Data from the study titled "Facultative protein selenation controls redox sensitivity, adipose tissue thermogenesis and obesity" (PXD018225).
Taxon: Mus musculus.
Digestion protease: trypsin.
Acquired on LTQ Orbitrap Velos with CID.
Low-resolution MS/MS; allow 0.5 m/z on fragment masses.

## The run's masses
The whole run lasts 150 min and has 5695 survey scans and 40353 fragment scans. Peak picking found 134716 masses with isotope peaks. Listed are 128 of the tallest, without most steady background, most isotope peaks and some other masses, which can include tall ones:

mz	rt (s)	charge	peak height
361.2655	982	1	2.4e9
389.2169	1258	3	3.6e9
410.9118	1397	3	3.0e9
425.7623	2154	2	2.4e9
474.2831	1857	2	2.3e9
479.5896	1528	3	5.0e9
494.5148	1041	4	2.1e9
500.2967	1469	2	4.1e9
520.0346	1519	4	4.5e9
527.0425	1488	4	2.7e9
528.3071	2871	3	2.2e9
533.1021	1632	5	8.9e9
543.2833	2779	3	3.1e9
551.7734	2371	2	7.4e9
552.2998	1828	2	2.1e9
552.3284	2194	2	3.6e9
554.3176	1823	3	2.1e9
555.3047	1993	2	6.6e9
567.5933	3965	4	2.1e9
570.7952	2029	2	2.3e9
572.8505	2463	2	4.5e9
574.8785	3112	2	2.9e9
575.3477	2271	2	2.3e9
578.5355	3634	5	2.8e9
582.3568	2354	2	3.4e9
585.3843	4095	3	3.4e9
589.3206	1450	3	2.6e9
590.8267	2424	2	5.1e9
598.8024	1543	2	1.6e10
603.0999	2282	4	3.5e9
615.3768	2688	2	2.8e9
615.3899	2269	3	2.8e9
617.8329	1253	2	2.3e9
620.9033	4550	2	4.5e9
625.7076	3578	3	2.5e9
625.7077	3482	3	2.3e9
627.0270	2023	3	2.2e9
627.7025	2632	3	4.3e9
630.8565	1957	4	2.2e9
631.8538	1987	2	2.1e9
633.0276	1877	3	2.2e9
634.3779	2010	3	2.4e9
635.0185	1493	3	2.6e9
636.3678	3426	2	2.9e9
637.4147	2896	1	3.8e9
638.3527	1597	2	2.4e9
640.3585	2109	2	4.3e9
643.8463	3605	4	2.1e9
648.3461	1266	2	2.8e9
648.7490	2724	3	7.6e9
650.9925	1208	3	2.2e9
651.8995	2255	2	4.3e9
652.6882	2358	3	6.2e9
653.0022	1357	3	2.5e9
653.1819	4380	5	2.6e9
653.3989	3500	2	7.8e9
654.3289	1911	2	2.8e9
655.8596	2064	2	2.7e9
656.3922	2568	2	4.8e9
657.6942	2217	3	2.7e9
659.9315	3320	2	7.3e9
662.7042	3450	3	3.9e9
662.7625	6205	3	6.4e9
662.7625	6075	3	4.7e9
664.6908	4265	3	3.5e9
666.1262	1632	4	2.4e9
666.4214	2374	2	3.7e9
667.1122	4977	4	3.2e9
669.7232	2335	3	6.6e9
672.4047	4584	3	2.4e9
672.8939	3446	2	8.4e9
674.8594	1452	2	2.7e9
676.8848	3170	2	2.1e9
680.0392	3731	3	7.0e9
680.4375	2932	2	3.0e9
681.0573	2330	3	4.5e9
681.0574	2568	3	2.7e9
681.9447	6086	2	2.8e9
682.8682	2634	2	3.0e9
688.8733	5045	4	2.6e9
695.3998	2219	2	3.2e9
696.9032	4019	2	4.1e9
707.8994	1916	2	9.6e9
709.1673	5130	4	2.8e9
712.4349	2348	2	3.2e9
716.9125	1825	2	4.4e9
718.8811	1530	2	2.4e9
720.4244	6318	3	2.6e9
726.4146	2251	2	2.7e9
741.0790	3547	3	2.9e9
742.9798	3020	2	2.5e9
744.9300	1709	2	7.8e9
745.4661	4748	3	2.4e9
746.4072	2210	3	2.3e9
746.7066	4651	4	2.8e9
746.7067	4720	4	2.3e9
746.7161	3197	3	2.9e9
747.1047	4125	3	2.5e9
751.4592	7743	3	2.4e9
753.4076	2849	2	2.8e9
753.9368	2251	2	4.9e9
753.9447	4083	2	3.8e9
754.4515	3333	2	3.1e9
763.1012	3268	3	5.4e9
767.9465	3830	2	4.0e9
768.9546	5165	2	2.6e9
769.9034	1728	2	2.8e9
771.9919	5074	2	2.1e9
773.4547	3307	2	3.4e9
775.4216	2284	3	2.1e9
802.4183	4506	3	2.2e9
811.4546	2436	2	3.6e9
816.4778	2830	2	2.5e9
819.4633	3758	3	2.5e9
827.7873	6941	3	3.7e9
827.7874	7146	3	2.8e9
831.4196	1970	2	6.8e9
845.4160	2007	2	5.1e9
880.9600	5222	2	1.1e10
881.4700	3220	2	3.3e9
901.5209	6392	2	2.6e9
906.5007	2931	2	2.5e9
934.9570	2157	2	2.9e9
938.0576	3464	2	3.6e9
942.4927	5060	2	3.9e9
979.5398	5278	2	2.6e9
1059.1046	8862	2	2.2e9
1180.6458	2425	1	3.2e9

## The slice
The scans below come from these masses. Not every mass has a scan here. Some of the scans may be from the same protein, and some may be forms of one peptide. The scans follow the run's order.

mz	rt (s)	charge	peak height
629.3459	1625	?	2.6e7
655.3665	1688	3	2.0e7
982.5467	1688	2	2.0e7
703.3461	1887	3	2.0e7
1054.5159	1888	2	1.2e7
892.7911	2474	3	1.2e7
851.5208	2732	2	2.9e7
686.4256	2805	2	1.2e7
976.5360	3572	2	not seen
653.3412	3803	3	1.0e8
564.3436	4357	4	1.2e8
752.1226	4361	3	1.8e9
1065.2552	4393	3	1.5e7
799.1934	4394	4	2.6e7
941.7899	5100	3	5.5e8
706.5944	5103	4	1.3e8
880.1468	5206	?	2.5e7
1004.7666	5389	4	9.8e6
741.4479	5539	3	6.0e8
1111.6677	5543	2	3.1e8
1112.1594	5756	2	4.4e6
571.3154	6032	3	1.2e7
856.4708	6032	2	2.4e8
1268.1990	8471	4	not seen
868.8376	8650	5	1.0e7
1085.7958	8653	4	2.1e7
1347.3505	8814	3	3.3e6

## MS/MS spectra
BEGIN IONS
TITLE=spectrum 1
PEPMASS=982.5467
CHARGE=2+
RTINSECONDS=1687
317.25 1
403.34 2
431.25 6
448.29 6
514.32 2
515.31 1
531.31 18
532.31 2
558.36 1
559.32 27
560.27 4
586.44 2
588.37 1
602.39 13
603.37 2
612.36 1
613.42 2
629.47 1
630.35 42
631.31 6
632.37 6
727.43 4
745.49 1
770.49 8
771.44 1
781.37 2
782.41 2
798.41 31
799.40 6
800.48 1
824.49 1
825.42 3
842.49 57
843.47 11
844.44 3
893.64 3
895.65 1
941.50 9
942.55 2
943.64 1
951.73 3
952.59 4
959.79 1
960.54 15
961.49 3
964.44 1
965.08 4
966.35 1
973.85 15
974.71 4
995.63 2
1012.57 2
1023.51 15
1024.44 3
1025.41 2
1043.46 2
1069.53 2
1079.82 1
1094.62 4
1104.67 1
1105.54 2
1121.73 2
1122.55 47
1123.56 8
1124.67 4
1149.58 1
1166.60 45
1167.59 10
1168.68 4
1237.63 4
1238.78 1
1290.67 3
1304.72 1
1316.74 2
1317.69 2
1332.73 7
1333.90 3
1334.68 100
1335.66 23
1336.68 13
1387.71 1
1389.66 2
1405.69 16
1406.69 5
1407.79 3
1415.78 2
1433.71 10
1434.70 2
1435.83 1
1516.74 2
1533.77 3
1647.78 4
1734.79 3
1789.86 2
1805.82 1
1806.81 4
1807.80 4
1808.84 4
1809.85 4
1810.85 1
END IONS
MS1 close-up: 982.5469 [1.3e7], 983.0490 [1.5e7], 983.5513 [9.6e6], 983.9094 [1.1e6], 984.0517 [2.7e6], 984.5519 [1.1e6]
Fragment matches: y6 = 632.37, y8 +PI = 842.49, y9 +V = 941.50, y10 +A = 1012.57, y11 +G = 1069.53, y12 +P = 1166.60, y13 +A = 1237.63, y14 +P = 1334.68, y15 +A = 1405.69, y16 +Q = 1533.77, y17 +N = 1647.78, b2 +(tmt)-SN = 431.25, b3 +Q = 559.32, b4 +A = 630.35, b6 +PA = 798.41, b8 +PG = 952.59, b9 +A = 1023.51, b10 +V = 1122.55, b12 +PI = 1332.73, b13 +T = 1433.71, b17 = 1789.86, y8-NH3 = 825.42, b10-NH3 = 1105.54, a4 = 602.39, a6 = 770.49, a10 = 1094.62, a3 or y5 = 531.31, parent-H2O++ = 973.85, b3 M+1 = 560.27, b4 M+1 = 631.31, b6 M+1 = 799.40, y8 M+1 = 843.47, y9 M+1 = 942.55, b9 M+1 = 1024.44, b10 M+1 = 1123.56, y12 M+1 = 1167.59, y13 M+1 = 1238.78, b12 M+1 = 1333.90, y14 M+1 = 1335.66, y15 M+1 = 1406.69, b13 M+1 = 1434.70
Best hit: (tmt)-SNQAPAPGAVPITPSTAR (99%)
From: ATP-binding cassette sub-family A member 7 (Abca7, Q91V24)

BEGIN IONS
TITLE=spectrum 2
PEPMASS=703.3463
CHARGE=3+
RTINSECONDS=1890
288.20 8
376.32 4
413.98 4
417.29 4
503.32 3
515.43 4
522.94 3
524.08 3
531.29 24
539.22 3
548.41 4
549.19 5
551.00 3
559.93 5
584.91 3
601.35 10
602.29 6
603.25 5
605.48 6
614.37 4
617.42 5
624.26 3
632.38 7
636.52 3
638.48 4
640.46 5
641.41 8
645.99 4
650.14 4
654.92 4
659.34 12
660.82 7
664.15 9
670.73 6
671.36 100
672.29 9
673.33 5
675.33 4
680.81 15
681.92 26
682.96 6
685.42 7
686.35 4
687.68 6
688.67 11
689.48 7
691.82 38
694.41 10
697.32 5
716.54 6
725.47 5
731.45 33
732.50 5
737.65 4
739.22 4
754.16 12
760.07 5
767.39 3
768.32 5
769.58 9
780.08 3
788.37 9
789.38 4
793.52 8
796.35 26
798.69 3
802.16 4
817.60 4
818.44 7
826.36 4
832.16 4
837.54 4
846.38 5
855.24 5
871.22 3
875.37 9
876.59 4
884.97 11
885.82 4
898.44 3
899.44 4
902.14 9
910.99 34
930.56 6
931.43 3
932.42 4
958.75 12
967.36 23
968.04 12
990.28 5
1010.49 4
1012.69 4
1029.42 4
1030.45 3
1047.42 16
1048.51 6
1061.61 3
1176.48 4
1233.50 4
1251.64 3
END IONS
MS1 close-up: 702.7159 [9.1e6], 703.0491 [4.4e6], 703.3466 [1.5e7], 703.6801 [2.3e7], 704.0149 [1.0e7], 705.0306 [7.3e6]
Fragment matches: y2 +IR = 288.20, y3 +E = 417.29, y4 +N = 531.29, y5 +Q = 659.34, y6 +E = 788.37, y7 +S = 875.37, y9 +GD = 1047.42, y10 +E = 1176.48, b4 = 632.38, b5 +V = 731.45, b6 +S = 818.44, b7 +N = 932.42, b8 +E = 1061.61, b10 +GD = 1233.50, b15++ = 910.99, b16++ +I = 967.36, y5-H2O = 641.41, b4-H2O = 614.37, b15-H2O++ = 902.14, b5 M+1 = 732.50, y9 M+1 = 1048.51
Best hit: (tmt)-AMSLVSNEGDSEQNEIR (99%)
From: Inositol 1,4,5-trisphosphate-gated calcium channel ITPR2 (Itpr2, Q9Z329)

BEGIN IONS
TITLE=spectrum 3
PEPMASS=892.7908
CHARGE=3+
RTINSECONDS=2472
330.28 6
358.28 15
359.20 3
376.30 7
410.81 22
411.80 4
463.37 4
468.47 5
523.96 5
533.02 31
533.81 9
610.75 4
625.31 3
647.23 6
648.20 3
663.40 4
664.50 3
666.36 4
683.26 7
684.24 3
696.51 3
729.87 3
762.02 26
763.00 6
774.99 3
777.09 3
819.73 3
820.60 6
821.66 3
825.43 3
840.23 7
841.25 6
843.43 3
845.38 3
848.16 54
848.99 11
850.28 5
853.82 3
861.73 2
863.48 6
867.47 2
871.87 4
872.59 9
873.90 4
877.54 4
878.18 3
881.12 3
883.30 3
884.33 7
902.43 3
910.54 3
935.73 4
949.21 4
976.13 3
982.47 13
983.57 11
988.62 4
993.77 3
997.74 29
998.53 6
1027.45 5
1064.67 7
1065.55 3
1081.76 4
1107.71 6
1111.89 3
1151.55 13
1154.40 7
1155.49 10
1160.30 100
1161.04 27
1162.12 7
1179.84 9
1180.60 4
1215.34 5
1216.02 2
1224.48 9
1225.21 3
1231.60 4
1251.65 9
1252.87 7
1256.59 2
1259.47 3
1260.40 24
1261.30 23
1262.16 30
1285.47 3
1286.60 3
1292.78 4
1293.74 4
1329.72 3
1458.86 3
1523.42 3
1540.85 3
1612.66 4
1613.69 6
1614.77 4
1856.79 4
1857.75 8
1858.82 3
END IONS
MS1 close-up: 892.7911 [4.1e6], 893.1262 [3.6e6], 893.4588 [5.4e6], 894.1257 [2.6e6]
Fragment matches: y1 +K(tmt) = 376.30, y2 +S = 463.37, y3 +K(tmt) = 820.60, y3++ = 410.81, y4 +D = 935.73, y5 +E = 1064.67, y5++ = 533.02, y6 +D = 1179.84, y7 +I = 1292.78, y8++ +V = 696.51, y9++ +M = 762.02, y10++ +D = 819.73, y11++ +G = 848.16, y13++ +SD = 949.21, y14++ +P = 997.74, y16++ +PC(nem) = 1160.30, b1 +(tmt)-Q = 358.28, b3 +PC(nem) = 683.26, b5 +PS = 867.47, b6 +D = 982.47, b8 +GD = 1154.40, b9 +M = 1285.47, b12 +VID = 1612.66, b14 +ED = 1856.79, b15++ +K(tmt) = 1107.71, b3-NH3 = 666.36, a1 = 330.28, b1 M+1 = 359.20, b3 M+1 = 684.24, y3 M+1 = 821.66, y5 M+1 = 1065.55, b9 M+1 = 1286.60, y7 M+1 = 1293.74
Best hit: (tmt)-QPC(nem)PSDGDMVIDEDK(tmt)SK(tmt) (99%)
From: PC4 and SFRS1-interacting protein (Psip1, Q99JF8)

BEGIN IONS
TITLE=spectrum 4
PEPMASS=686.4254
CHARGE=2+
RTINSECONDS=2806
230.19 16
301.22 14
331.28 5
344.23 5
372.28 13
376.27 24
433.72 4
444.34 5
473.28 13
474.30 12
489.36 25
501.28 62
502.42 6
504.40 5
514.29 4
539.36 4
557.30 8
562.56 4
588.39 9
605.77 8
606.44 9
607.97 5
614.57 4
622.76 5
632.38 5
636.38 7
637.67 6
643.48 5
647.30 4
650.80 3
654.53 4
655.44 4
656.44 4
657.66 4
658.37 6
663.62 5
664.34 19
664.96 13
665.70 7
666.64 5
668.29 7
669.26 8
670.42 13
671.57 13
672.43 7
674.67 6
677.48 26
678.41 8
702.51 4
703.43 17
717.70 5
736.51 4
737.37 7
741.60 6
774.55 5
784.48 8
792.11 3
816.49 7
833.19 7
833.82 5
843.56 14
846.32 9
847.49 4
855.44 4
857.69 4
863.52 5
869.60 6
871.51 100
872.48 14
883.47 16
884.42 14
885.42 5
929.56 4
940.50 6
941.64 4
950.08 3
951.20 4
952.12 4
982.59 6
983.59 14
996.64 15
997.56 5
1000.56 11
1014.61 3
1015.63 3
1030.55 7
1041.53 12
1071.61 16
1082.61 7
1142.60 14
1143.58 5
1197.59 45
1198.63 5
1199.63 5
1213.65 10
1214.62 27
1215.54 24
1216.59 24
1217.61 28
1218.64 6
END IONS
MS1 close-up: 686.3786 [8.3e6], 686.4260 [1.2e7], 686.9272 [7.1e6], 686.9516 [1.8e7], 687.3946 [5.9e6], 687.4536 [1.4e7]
Fragment matches: y1 +K(tmt) = 376.27, y2 +L = 489.36, y3 +V = 588.39, y4 +W = 774.55, y5 +P = 871.51, y6 +E = 1000.56, y7 +A = 1071.61, b1 +(tmt)-A = 301.22, b2 +A = 372.28, b3 +E = 501.28, b5 +PW = 784.48, b6 +V = 883.47, b7 +L = 996.64, y6-H2O = 982.59, y6-NH3 = 983.59, a2 = 344.23, a3 = 473.28, a6 = 855.44, parent-H2O++ = 677.48, b3 M+1 = 502.42, y5 M+1 = 872.48, b7 M+1 = 997.56
Best hit: (tmt)-AAEPWVLK(tmt) (99%)
From: Microtubule cross-linking factor 2 (Mtcl2, E1U8D0)

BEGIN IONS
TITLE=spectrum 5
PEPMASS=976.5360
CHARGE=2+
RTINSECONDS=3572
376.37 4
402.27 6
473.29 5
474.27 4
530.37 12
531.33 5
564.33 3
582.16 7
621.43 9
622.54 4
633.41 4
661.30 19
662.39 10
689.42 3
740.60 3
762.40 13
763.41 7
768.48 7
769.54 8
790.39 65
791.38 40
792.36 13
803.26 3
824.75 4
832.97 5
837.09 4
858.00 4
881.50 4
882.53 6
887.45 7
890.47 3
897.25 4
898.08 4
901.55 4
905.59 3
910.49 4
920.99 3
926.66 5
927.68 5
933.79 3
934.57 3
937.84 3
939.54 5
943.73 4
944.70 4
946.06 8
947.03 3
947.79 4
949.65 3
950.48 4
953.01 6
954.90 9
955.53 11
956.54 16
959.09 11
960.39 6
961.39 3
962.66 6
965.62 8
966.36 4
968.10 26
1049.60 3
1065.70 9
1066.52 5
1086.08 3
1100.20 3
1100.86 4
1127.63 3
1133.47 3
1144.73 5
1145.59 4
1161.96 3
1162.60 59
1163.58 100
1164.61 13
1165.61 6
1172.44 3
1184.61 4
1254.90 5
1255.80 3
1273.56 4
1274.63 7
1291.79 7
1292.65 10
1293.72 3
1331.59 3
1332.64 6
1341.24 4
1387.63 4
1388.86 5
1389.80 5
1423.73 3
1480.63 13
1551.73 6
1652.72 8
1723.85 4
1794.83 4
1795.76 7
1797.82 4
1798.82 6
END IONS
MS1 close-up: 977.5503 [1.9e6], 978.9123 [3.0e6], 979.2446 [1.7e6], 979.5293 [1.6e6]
Fragment matches: y1 +K(tmt) = 376.37, y3 +ST = 564.33, y4 +G = 621.43, y5 +F = 768.48, y6 +L = 881.50, y8 +PS = 1065.70, y9 +P = 1162.60, y10 +E = 1291.79, b2 +(tmt)-AT = 402.27, b3 +A = 473.29, b4 +G = 530.37, b5 +M = 661.30, b6 +E = 790.39, b7 +P = 887.45, b10 +PSL = 1184.61, b11 +F = 1331.59, b12 +G = 1388.86, y7-H2O = 950.48, y9-H2O = 1144.73, y10-NH3 = 1274.63, a5 = 633.41, a6 = 762.40, a8 = 956.54, b4 M+1 = 531.33, y4 M+1 = 622.54, b5 M+1 = 662.39, b6 M+1 = 791.38, y8 M+1 = 1066.52, b12 M+1 = 1389.80
Best hit: (tmt)-ATAGMEPPSLFGSTK(tmt) (99%)
From: Nuclear pore complex protein Nup50 (Nup50, Q9JIH2)

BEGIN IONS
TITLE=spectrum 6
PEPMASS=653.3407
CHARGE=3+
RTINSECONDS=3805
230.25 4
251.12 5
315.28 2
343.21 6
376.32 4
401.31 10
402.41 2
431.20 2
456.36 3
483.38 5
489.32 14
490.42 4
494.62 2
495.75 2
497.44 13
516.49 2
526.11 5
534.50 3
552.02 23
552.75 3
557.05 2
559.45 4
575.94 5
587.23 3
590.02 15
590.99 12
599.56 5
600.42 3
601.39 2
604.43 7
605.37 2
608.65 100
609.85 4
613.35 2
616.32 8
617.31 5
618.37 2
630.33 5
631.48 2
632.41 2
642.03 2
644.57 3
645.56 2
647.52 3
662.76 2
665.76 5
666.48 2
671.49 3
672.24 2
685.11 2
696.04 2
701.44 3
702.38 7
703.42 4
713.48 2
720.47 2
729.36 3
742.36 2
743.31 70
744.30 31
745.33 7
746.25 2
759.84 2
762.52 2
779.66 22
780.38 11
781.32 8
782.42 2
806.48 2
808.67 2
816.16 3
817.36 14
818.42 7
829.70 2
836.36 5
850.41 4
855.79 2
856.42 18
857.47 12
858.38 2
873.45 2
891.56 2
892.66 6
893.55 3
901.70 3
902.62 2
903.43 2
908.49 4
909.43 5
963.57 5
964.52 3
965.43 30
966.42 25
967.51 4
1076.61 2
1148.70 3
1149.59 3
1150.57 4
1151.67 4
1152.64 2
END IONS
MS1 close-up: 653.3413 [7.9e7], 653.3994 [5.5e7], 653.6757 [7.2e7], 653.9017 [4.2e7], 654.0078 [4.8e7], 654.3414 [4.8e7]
Fragment matches: y3 +LLR = 401.31, y6 +YTD = 780.38, y7 +Q = 908.49, y8 +G = 965.43, y8++ = 483.38, y9++ +H = 552.02, y10++ +I = 608.65, y11++ +D = 665.76, b1 +(tmt)-I = 343.21, b4 +C(nem)GD = 743.31, b5 +I = 856.42, b6++ +H = 497.44, b8++ +GQ = 590.02, b11++ +YTD = 779.66, a1 = 315.28, y3 M+1 = 402.41, b4 M+1 = 744.30, b5 M+1 = 857.47
Best hit: (tmt)-IC(nem)GDIHGQYTDLLR (99%)
From: Serine/threonine-protein phosphatase PP1-beta catalytic subunit (Ppp1cb, P62141)

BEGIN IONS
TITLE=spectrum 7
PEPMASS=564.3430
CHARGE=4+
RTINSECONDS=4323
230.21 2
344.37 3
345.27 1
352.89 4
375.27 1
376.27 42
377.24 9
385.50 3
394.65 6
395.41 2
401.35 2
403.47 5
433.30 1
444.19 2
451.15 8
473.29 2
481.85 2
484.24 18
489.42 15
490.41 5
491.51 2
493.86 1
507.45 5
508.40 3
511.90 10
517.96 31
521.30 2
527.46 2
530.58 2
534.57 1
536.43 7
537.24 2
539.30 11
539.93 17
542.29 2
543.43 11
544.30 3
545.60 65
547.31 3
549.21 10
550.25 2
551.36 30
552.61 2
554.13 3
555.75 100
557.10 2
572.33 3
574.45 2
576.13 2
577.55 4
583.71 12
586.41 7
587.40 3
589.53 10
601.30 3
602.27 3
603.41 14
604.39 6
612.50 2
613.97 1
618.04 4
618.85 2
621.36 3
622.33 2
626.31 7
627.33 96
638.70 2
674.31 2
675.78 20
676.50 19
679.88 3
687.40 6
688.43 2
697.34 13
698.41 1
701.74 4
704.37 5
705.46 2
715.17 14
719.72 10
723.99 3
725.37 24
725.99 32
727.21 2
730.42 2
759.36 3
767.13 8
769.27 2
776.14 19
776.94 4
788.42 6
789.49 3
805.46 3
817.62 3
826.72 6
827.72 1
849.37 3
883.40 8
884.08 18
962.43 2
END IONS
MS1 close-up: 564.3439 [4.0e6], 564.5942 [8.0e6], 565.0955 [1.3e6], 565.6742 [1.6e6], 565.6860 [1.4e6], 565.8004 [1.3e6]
Fragment matches: y1 +K(tmt) = 376.27, y2 +L = 489.42, y3 +N = 603.41, y4 +T = 704.37, y5 +T = 805.46, b9++ = 725.37, b10++ +T = 776.14, b12++ +TN = 883.40, b10-H2O++ = 767.13, y2 M+1 = 490.41, y3 M+1 = 604.39, y4 M+1 = 705.46
Best hit: (tmt)-FK(tmt)GPFTDVVTTNLK(tmt) (99%)
From: Vesicle-associated membrane protein-associated protein A (Vapa, Q9WV55)

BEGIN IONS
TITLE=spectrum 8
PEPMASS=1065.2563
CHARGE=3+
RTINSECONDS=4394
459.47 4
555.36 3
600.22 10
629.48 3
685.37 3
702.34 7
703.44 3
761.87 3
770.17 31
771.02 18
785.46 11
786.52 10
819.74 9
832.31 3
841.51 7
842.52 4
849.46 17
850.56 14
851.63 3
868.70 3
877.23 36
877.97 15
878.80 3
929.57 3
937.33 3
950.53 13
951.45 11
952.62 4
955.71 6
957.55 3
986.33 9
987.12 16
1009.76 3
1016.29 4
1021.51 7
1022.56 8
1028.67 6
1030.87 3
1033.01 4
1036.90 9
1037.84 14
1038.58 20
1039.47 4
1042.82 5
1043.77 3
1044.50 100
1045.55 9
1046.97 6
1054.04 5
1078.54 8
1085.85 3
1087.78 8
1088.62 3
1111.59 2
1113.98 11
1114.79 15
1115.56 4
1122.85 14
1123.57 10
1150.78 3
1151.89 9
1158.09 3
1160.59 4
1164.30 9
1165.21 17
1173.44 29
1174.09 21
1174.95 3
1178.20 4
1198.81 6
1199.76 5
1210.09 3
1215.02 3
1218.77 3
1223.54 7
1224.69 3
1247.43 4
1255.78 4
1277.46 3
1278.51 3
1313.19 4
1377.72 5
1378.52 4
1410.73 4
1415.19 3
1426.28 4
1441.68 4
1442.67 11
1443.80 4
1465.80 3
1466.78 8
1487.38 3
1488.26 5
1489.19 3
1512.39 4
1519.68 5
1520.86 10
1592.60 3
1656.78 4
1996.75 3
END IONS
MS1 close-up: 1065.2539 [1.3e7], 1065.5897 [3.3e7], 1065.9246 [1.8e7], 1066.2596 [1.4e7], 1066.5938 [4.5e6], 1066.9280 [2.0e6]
Fragment matches: y5 = 849.46, y7 +AT = 1021.51, y9 +TT = 1223.54, y11 +FA = 1441.68, y17+++ = 785.46, b4 = 685.37, b6 +GV = 841.51, b7 +K(tmt) = 1198.81, b7++ = 600.22, b10++ +PQD = 770.17, b11++ +V = 819.74, b12++ +D = 877.23, b14++ +FA = 986.33, b15++ +T = 1036.90, b18++ +TAT = 1173.44, b10-H2O = 1520.86, b18-H2O++ = 1164.30, y6 or b13++ = 950.53, b16-H2O++ or b16-NH3++ = 1078.54, b17-H2O++ or b17-NH3++ = 1113.98, b17++ or y8 = 1122.85, b6 M+1 = 842.52, b7 M+1 = 1199.76, y9 M+1 = 1224.69
Best hit: (tmt)-DLLNGVK(tmt)PQDVDFATTATPTQM(ox)K(tmt) (99%)
From: CCA tRNA nucleotidyltransferase 1, mitochondrial (Trnt1, Q8K1J6)

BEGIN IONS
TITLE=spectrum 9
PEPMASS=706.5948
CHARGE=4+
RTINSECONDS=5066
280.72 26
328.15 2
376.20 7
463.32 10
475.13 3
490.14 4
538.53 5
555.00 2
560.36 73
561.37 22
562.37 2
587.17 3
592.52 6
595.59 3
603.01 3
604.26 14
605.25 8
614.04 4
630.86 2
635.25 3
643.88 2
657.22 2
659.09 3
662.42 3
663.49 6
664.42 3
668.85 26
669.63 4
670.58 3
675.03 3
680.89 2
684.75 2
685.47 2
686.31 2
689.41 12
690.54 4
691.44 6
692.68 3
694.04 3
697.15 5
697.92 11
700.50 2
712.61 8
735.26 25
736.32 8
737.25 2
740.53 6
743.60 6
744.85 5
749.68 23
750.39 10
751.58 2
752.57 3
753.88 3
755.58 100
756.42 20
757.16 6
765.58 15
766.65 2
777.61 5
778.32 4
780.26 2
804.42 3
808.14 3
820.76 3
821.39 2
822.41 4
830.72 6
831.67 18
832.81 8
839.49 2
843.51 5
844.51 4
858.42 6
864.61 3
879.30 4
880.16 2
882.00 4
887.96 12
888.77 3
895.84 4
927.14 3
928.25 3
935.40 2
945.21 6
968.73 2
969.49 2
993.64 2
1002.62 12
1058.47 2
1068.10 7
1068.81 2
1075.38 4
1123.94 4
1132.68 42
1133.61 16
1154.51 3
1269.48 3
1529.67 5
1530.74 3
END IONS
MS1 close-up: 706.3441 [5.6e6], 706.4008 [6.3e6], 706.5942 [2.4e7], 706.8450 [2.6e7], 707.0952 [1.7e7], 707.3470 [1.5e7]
Fragment matches: y1 +K(tmt) = 376.20, y2 +S = 463.32, y3 +P = 560.36, y3++ = 280.72, y4 +E = 689.41, y6 +DM = 935.40, b2 +C(nem)V = 328.15, b3 +F = 475.13, b4 +E = 604.26, b5 +M = 735.26, b8 +PNE = 1075.38, b11++ +NDK(tmt) = 831.67, b12++ +L = 887.96, b14++ +ND = 1002.62, b15++ +M = 1068.10, b16++ +E = 1132.68, y3 M+1 = 561.37, y4 M+1 = 690.54, b5 M+1 = 736.32
Best hit: C(nem)VFEMPNENDK(tmt)LNDMEPSK(tmt) (99%)
From: Vesicle-associated membrane protein-associated protein A (Vapa, Q9WV55)

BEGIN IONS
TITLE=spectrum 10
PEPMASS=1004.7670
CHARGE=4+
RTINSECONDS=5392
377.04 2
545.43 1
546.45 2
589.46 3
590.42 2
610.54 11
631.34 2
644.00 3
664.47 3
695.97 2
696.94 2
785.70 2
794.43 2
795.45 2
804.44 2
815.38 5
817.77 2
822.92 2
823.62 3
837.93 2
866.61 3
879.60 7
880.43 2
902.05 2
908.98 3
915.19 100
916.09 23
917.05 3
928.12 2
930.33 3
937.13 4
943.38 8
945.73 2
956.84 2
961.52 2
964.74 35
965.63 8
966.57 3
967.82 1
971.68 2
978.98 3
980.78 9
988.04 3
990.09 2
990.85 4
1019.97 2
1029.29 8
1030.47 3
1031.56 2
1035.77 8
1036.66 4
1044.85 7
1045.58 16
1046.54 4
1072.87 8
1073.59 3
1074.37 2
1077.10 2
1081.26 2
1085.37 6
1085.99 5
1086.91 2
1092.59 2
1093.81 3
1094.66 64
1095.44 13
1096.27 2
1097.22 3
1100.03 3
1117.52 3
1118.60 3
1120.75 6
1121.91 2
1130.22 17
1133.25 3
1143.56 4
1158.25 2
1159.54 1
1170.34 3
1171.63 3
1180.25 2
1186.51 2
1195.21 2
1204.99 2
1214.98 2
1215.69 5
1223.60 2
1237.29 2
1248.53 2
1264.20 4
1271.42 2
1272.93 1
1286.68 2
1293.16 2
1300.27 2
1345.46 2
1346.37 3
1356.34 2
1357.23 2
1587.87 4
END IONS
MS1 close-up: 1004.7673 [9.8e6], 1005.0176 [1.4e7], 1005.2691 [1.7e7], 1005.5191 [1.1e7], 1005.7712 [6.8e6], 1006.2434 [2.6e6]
Fragment matches: y11++ = 837.93, y12++ +G = 866.61, y13++ +P = 915.19, y14++ +V = 964.74, y15++ +E = 1029.29, y16++ +S = 1072.87, y17++ +D = 1130.22, b4 = 589.46, b6 +PE = 815.38, b7 +Q = 943.38, b9 +SS = 1117.52, b12 +C(nem)LE = 1587.87, b15++ +GLD = 937.13, b16++ +S = 980.78, b18++ +EV = 1094.66, b20++ +PG = 1171.63, b17-H2O++ = 1035.77
Best hit: (tmt)-ASNSPEQSSC(nem)LEGLDSEVPGPTEDLK(tmt)TDLGK(tmt) (99%)
From: Leucine-rich repeat flightless-interacting protein 1 (Lrrfip1, Q3UZ39)

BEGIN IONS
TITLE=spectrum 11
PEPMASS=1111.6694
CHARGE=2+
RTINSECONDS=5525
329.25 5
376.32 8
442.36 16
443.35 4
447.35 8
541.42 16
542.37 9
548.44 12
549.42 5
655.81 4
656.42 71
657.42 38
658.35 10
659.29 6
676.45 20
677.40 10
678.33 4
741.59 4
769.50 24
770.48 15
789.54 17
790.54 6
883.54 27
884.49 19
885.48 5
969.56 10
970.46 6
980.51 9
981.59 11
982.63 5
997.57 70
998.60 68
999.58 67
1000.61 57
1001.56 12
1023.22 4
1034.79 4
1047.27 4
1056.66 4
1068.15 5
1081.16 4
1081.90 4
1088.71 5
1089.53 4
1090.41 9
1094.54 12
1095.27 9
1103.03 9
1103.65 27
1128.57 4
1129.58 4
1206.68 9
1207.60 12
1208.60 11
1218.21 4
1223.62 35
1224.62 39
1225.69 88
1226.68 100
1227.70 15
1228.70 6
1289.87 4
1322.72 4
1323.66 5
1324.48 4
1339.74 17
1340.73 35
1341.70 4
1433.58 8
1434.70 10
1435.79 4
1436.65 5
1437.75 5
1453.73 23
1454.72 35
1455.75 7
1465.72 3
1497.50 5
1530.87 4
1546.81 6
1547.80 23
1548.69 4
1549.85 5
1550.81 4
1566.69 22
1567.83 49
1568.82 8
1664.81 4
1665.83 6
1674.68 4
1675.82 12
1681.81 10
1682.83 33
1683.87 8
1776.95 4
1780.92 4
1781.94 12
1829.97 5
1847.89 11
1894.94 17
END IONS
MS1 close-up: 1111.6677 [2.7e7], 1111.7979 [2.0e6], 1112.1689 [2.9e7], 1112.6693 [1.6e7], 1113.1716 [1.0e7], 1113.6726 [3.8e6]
Fragment matches: y1 +K(tmt) = 376.32, y2 +A = 447.35, y3 +T = 548.44, y4 +Q = 676.45, y5 +I = 789.54, y8 +EPL = 1128.57, y9 +P = 1225.69, y10 +N = 1339.74, y11 +N = 1453.73, y13 +DI = 1681.81, y14 +V = 1780.92, b1 +(tmt)-V = 329.25, b2 +L = 442.36, b3 +V = 541.42, b4 +D = 656.42, b5 +I = 769.50, b6 +N = 883.54, b7 +N = 997.57, b8 +P = 1094.54, b9 +E = 1223.62, b12 +PLI = 1546.81, y7-H2O = 981.59, y9-H2O = 1207.60, y10-NH3 = 1322.72, y12-NH3 = 1549.85, y13-NH3 = 1664.81, b7-NH3 = 980.51, b9-NH3 = 1206.68, b15-NH3 = 1829.97, a5 = 741.59, a7 = 969.56, b2 M+1 = 443.35, y3 M+1 = 549.42, b4 M+1 = 657.42, y4 M+1 = 677.40, b5 M+1 = 770.48, y5 M+1 = 790.54, b6 M+1 = 884.49, y8 M+1 = 1129.58, y9-H2O M+1 = 1208.60, y12-NH3 M+1 = 1550.81
Best hit: (tmt)-VLVDINNPEPLIQTAK(tmt) (99%)
From: T-complex protein 1 subunit epsilon (Cct5, P80316)

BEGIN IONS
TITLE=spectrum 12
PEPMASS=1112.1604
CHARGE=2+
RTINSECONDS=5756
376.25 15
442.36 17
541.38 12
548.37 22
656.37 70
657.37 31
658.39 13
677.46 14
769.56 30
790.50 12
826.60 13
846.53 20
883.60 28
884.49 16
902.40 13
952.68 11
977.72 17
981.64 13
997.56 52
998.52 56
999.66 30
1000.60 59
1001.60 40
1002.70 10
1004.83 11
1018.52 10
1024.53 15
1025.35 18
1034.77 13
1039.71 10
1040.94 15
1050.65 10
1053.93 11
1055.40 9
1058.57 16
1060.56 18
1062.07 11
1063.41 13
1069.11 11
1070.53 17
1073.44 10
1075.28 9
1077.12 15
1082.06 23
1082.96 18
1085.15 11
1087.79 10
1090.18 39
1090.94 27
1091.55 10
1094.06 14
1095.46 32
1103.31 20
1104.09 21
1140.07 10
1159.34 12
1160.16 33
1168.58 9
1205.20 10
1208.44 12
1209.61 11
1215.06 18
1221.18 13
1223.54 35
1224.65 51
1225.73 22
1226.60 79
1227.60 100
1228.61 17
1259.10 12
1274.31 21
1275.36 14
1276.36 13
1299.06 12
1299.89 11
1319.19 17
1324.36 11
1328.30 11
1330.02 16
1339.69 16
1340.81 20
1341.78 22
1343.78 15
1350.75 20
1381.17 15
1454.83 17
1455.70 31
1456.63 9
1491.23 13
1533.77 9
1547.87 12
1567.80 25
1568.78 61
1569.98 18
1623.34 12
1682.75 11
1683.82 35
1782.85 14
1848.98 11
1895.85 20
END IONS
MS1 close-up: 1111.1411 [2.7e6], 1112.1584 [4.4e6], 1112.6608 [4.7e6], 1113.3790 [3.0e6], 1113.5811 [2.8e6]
Relative to scan 11, this peptide measures about 0.98 Da heavier. The peaks in common include scan 11's b3, b4, b5, b6, b7, b9, y1 and y3.
Fragment matches: y1 +K(tmt) = 376.25, y3 +TA = 548.37, y4 +Q(deam) = 677.46, y5 +I = 790.50, y7 +PL = 1000.60, y9 +PE = 1226.60, y10 +N = 1340.81, y11 +N = 1454.83, y12 +I = 1567.80, y13 +D = 1682.75, b2 +(tmt)-VL = 442.36, b3 +V = 541.38, b4 +D = 656.37, b5 +I = 769.56, b6 +N = 883.60, b7 +N = 997.56, b9 +PE = 1223.54, parent-H2O++ = 1103.31, b4 M+1 = 657.37, b6 M+1 = 884.49, y7 M+1 = 1001.60
Best hit: (tmt)-VLVDINNPEPLIQ(deam)TAK(tmt) (70%) or (tmt)-VLVDINN(deam)PEPLIQTAK(tmt) (10%) or (tmt)-VLVDIN(deam)NPEPLIQTAK(tmt) (10%)
The site of the modification is ambiguous.
From: T-complex protein 1 subunit epsilon (Cct5, P80316)

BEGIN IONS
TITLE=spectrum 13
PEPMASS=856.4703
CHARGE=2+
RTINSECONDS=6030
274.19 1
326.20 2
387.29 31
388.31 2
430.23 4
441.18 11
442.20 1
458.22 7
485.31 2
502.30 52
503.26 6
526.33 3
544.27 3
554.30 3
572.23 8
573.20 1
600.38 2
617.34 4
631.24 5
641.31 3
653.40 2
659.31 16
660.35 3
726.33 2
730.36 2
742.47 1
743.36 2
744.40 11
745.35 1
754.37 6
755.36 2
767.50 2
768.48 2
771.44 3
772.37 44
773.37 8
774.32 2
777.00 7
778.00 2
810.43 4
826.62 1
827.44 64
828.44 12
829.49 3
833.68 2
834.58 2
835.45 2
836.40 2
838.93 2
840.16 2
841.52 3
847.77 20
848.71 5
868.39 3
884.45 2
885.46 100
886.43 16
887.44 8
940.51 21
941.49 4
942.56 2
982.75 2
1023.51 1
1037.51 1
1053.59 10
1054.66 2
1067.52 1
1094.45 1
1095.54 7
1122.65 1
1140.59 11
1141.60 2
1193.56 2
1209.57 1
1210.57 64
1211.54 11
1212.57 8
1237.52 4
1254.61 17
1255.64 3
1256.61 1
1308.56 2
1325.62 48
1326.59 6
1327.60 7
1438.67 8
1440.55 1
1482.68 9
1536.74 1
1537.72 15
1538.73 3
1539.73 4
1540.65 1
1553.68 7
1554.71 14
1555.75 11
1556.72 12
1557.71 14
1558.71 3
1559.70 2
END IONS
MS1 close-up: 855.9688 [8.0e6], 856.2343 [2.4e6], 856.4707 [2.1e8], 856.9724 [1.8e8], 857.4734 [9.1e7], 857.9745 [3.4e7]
Fragment matches: y2 +VR = 274.19, y3 +I = 387.29, y4 +D = 502.30, y5 +D = 617.34, y6 +L = 730.36, y7 +P = 827.44, y8 +L = 940.51, y9 +L = 1053.59, y10 +S = 1140.59, y11 +N = 1254.61, b1 +(tmt)-C(nem) = 458.22, b2 +N = 572.23, b3 +S = 659.31, b4 +L = 772.37, b5 +L = 885.46, b7 +PL = 1095.54, b8 +D = 1210.57, b9 +D = 1325.62, b10 +I = 1438.67, b11 +V = 1537.72, y7-NH3 = 810.43, b2-H2O = 554.30, b3-H2O = 641.31, b4-H2O = 754.37, b5-NH3 = 868.39, b8-NH3 = 1193.56, a1 = 430.23, a2 = 544.27, a3 = 631.24, a4 = 744.40, y3 M+1 = 388.31, y4 M+1 = 503.26, b2 M+1 = 573.20, b3 M+1 = 660.35, b4 M+1 = 773.37, y7 M+1 = 828.44, b5 M+1 = 886.43, y8 M+1 = 941.49, y9 M+1 = 1054.66, y10 M+1 = 1141.60, b8 M+1 = 1211.54, y11 M+1 = 1255.64, b9 M+1 = 1326.59, b11 M+1 = 1538.73
Best hit: (tmt)-C(nem)NSLLPLDDIVR (99%)
From: Inositol 1,4,5-trisphosphate-gated calcium channel ITPR2 (Itpr2, Q9Z329) (or a close relative)

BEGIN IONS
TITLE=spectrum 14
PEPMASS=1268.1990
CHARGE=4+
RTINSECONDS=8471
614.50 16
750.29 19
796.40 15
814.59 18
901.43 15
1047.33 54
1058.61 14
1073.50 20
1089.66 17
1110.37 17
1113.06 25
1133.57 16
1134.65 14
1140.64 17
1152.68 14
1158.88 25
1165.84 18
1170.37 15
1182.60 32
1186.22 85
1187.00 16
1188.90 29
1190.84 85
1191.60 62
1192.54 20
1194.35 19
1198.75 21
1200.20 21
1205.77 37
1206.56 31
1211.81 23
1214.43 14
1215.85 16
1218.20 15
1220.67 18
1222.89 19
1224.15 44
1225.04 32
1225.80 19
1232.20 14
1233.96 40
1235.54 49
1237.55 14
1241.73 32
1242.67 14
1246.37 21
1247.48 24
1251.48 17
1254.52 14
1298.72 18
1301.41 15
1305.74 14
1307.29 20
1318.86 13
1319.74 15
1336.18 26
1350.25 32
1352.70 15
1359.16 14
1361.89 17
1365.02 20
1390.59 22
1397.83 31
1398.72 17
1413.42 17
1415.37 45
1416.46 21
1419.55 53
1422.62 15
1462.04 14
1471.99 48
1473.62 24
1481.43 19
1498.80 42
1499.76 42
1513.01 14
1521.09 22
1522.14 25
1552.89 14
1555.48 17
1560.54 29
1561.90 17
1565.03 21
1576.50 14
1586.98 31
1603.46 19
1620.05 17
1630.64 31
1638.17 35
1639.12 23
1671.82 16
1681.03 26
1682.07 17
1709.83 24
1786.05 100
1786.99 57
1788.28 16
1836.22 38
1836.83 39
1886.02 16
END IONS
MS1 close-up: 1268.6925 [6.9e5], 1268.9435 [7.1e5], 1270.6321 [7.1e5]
Fragment matches: y19++ = 1186.22, y20++ +K(tmt) = 1365.02, y21++ +T = 1415.37, y22++ +I = 1471.99, y24++ +MV = 1586.98, y25++ +S = 1630.64, y27+++ +LT = 1158.88, y28++ +P = 1786.05, y29++ +T = 1836.83, y30++ +V = 1886.02, b4 = 614.50, b6 +SL = 814.59, b7 +S = 901.43, b10 +YSF = 1298.72, b11 +V = 1397.83, b12 +T = 1498.80, b21++ = 1350.25, b25++ = 1555.48, b26++ +E = 1620.05, b9-H2O = 1133.57, b9-H2O M+1 = 1134.65, b11 M+1 = 1398.72, b12 M+1 = 1499.76
Best hit: (tmt)-ALSLSLSYSFVTPLTSMVITK(tmt)PEGQEQSQVAEK(tmt)PVEDESR selected as M+1 (90%)
From: Inter-alpha-trypsin inhibitor heavy chain H4 (ITIH4, Q3T052, Bos taurus), a common contaminant

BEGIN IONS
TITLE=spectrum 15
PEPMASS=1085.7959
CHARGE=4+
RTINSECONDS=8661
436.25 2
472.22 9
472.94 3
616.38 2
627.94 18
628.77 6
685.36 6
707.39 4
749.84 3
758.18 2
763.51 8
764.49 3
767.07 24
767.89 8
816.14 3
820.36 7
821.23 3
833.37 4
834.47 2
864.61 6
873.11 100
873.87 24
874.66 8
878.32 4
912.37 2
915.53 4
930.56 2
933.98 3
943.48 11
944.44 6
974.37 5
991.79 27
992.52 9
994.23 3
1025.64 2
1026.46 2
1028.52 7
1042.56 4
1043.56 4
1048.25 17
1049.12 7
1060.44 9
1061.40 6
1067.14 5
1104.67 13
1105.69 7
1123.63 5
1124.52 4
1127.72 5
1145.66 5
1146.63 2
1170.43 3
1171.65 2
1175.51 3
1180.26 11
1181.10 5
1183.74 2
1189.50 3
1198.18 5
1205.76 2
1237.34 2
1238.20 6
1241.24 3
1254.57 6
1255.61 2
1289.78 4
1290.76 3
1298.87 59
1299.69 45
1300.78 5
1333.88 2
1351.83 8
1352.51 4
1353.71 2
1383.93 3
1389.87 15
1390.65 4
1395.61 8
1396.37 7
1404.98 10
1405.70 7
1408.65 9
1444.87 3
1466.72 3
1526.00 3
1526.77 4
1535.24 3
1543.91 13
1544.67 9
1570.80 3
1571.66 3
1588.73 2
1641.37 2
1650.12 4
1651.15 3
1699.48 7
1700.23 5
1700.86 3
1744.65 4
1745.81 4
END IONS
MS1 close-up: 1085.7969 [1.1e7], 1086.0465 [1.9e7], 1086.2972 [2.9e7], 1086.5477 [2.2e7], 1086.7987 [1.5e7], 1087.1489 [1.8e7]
Fragment matches: y7 = 833.37, y9 +VQ = 1060.44, y10 +D = 1175.51, y11++ +K(tmt) = 767.07, y13++ +PD = 873.11, y16++ +WSD = 1067.14, y17++ +L = 1123.63, y18++ +L = 1180.26, y20++ +C(nem)D = 1351.83, y21++ +L = 1408.65, y24++ +TGL = 1543.91, y27++ +VPD = 1699.48, b6 = 943.48, b6++ = 472.22, b9 +VPD = 1254.57, b9++ = 627.94, b15++ = 991.79, b16++ +L = 1048.25, b17++ +L = 1104.67, b19++ +WS = 1241.24, b20++ +D = 1298.87, b22++ +PD = 1404.98, y7 M+1 = 834.47, y9 M+1 = 1061.40, b9 M+1 = 1255.61
Best hit: (tmt)-IMRPTDVPDTGLLC(nem)DLLWSDPDK(tmt)DVQGWGENDR (99%)
From: Serine/threonine-protein phosphatase PP1-beta catalytic subunit (Ppp1cb, P62141)

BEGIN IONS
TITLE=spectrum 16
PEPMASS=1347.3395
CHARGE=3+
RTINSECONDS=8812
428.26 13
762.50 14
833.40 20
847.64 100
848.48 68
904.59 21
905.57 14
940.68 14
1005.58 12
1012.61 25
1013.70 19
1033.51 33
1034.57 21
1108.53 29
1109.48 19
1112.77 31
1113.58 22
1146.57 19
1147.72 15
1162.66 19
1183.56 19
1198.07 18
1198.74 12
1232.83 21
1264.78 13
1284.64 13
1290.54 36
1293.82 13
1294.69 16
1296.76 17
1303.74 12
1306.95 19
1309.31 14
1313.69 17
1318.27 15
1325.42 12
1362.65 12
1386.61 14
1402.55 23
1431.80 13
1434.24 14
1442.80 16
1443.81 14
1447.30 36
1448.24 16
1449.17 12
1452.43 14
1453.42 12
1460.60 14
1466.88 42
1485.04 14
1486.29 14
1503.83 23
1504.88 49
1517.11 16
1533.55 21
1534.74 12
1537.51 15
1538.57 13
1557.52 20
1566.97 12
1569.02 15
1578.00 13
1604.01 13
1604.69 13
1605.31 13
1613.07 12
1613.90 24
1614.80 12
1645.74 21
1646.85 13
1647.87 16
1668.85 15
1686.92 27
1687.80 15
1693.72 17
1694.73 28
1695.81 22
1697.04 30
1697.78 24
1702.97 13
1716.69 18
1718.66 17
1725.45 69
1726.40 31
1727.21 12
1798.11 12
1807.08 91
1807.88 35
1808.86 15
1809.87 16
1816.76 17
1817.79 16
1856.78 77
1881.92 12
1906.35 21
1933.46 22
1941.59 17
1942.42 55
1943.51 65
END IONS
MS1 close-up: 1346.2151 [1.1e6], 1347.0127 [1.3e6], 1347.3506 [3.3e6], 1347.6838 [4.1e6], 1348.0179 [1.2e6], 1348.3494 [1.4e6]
Fragment matches: y9 = 1108.53, y11 +K(tmt)C(nem) = 1693.72, y11++ = 847.64, y13++ +AD = 940.68, y17++ = 1162.66, y18++ +A = 1198.07, y20++ +AL = 1290.54, y24++ = 1569.02, y25++ +A = 1604.69, y28++ +GGA = 1697.04, y29++ +G = 1725.45, y30++ +Y = 1807.08, y31++ +V = 1856.78, b2 +(tmt)-VV = 428.26, b6 = 762.50, b7 +A = 833.40, b8 +A = 904.59, b9 +E = 1033.51, b10 +I = 1146.57, b14 = 1645.74, b23++ = 1466.88, b27++ = 1686.92, b31++ = 1933.46, y27+++ or y16++ = 1112.77, b8 M+1 = 905.57, b9 M+1 = 1034.57, y9 M+1 = 1109.48, b10 M+1 = 1147.72, b14 M+1 = 1646.85
Best hit: (tmt)-VVYGGGAAEISC(nem)ALAVSQ(deam)EADK(tmt)C(nem)PTLEQYAMR (60%) or (tmt)-VVYGGGAAEISC(nem)ALAVSQEADK(tmt)C(nem)PTLEQ(deam)YAMR (15%) or anything else (25%)
The site of the modification is ambiguous.
From: T-complex protein 1 subunit epsilon (Cct5, P80316), if the peptide is right

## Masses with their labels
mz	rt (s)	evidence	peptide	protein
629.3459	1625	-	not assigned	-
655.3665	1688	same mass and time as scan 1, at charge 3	(tmt)-SNQAPAPGAVPITPSTAR	Abca7
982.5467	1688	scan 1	(tmt)-SNQAPAPGAVPITPSTAR	Abca7
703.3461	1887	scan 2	(tmt)-AMSLVSNEGDSEQNEIR	Itpr2
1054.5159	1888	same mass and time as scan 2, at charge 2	(tmt)-AMSLVSNEGDSEQNEIR	Itpr2
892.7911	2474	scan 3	(tmt)-QPC(nem)PSDGDMVIDEDK(tmt)SK(tmt)	Psip1
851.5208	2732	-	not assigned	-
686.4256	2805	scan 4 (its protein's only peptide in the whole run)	(tmt)-AAEPWVLK(tmt)	Mtcl2 (rests on one peptide)
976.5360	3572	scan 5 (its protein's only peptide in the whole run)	(tmt)-ATAGMEPPSLFGSTK(tmt)	Nup50 (rests on one peptide)
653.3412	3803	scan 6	(tmt)-IC(nem)GDIHGQYTDLLR	Ppp1cb
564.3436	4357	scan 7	(tmt)-FK(tmt)GPFTDVVTTNLK(tmt)	Vapa
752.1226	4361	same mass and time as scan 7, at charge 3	(tmt)-FK(tmt)GPFTDVVTTNLK(tmt)	Vapa
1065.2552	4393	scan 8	(tmt)-DLLNGVK(tmt)PQDVDFATTATPTQM(ox)K(tmt)	Trnt1
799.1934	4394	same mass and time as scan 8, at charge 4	(tmt)-DLLNGVK(tmt)PQDVDFATTATPTQM(ox)K(tmt)	Trnt1
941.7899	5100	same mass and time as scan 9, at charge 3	C(nem)VFEMPNENDK(tmt)LNDMEPSK(tmt)	Vapa
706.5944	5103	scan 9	C(nem)VFEMPNENDK(tmt)LNDMEPSK(tmt)	Vapa
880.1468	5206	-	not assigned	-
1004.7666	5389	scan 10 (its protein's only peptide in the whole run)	(tmt)-ASNSPEQSSC(nem)LEGLDSEVPGPTEDLK(tmt)TDLGK(tmt)	Lrrfip1 (rests on one peptide)
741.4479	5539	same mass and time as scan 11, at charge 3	(tmt)-VLVDINNPEPLIQTAK(tmt)	Cct5
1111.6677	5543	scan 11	(tmt)-VLVDINNPEPLIQTAK(tmt)	Cct5
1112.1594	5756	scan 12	(tmt)-VLVDINNPEPLIQ(deam)TAK(tmt) (site uncertain)	Cct5
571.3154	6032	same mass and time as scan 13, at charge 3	(tmt)-C(nem)NSLLPLDDIVR	Itpr2 (or a close relative)
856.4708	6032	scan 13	(tmt)-C(nem)NSLLPLDDIVR	Itpr2 (or a close relative)
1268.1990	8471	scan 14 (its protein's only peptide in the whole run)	(tmt)-ALSLSLSYSFVTPLTSMVITK(tmt)PEGQEQSQVAEK(tmt)PVEDESR selected as M+1	ITIH4 of Bos taurus, a contaminant (rests on one peptide)
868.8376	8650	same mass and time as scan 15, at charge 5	(tmt)-IMRPTDVPDTGLLC(nem)DLLWSDPDK(tmt)DVQGWGENDR	Ppp1cb
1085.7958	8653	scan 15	(tmt)-IMRPTDVPDTGLLC(nem)DLLWSDPDK(tmt)DVQGWGENDR	Ppp1cb
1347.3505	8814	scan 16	(tmt)-VVYGGGAAEISC(nem)ALAVSQ(deam)EADK(tmt)C(nem)PTLEQYAMR (uncertain)	Cct5, if the peptide is right

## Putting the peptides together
- Scans 2 and 13: 2 peptides of Inositol 1,4,5-trisphosphate-gated calcium channel ITPR2 (Itpr2, Q9Z329). These scans cover residues 1397-1408 and 2631-2647 of its 2701 residues. 1 of the peptides could also come from a close relative.
- Scans 6 and 15: 2 peptides of Serine/threonine-protein phosphatase PP1-beta catalytic subunit (Ppp1cb, P62141). These scans cover residues 60-73 and 188-220 of its 327 residues.
- Scans 7 and 9: 2 peptides of Vesicle-associated membrane protein-associated protein A (Vapa, Q9WV55). These scans cover residues 25-38 and 128-146 of its 249 residues.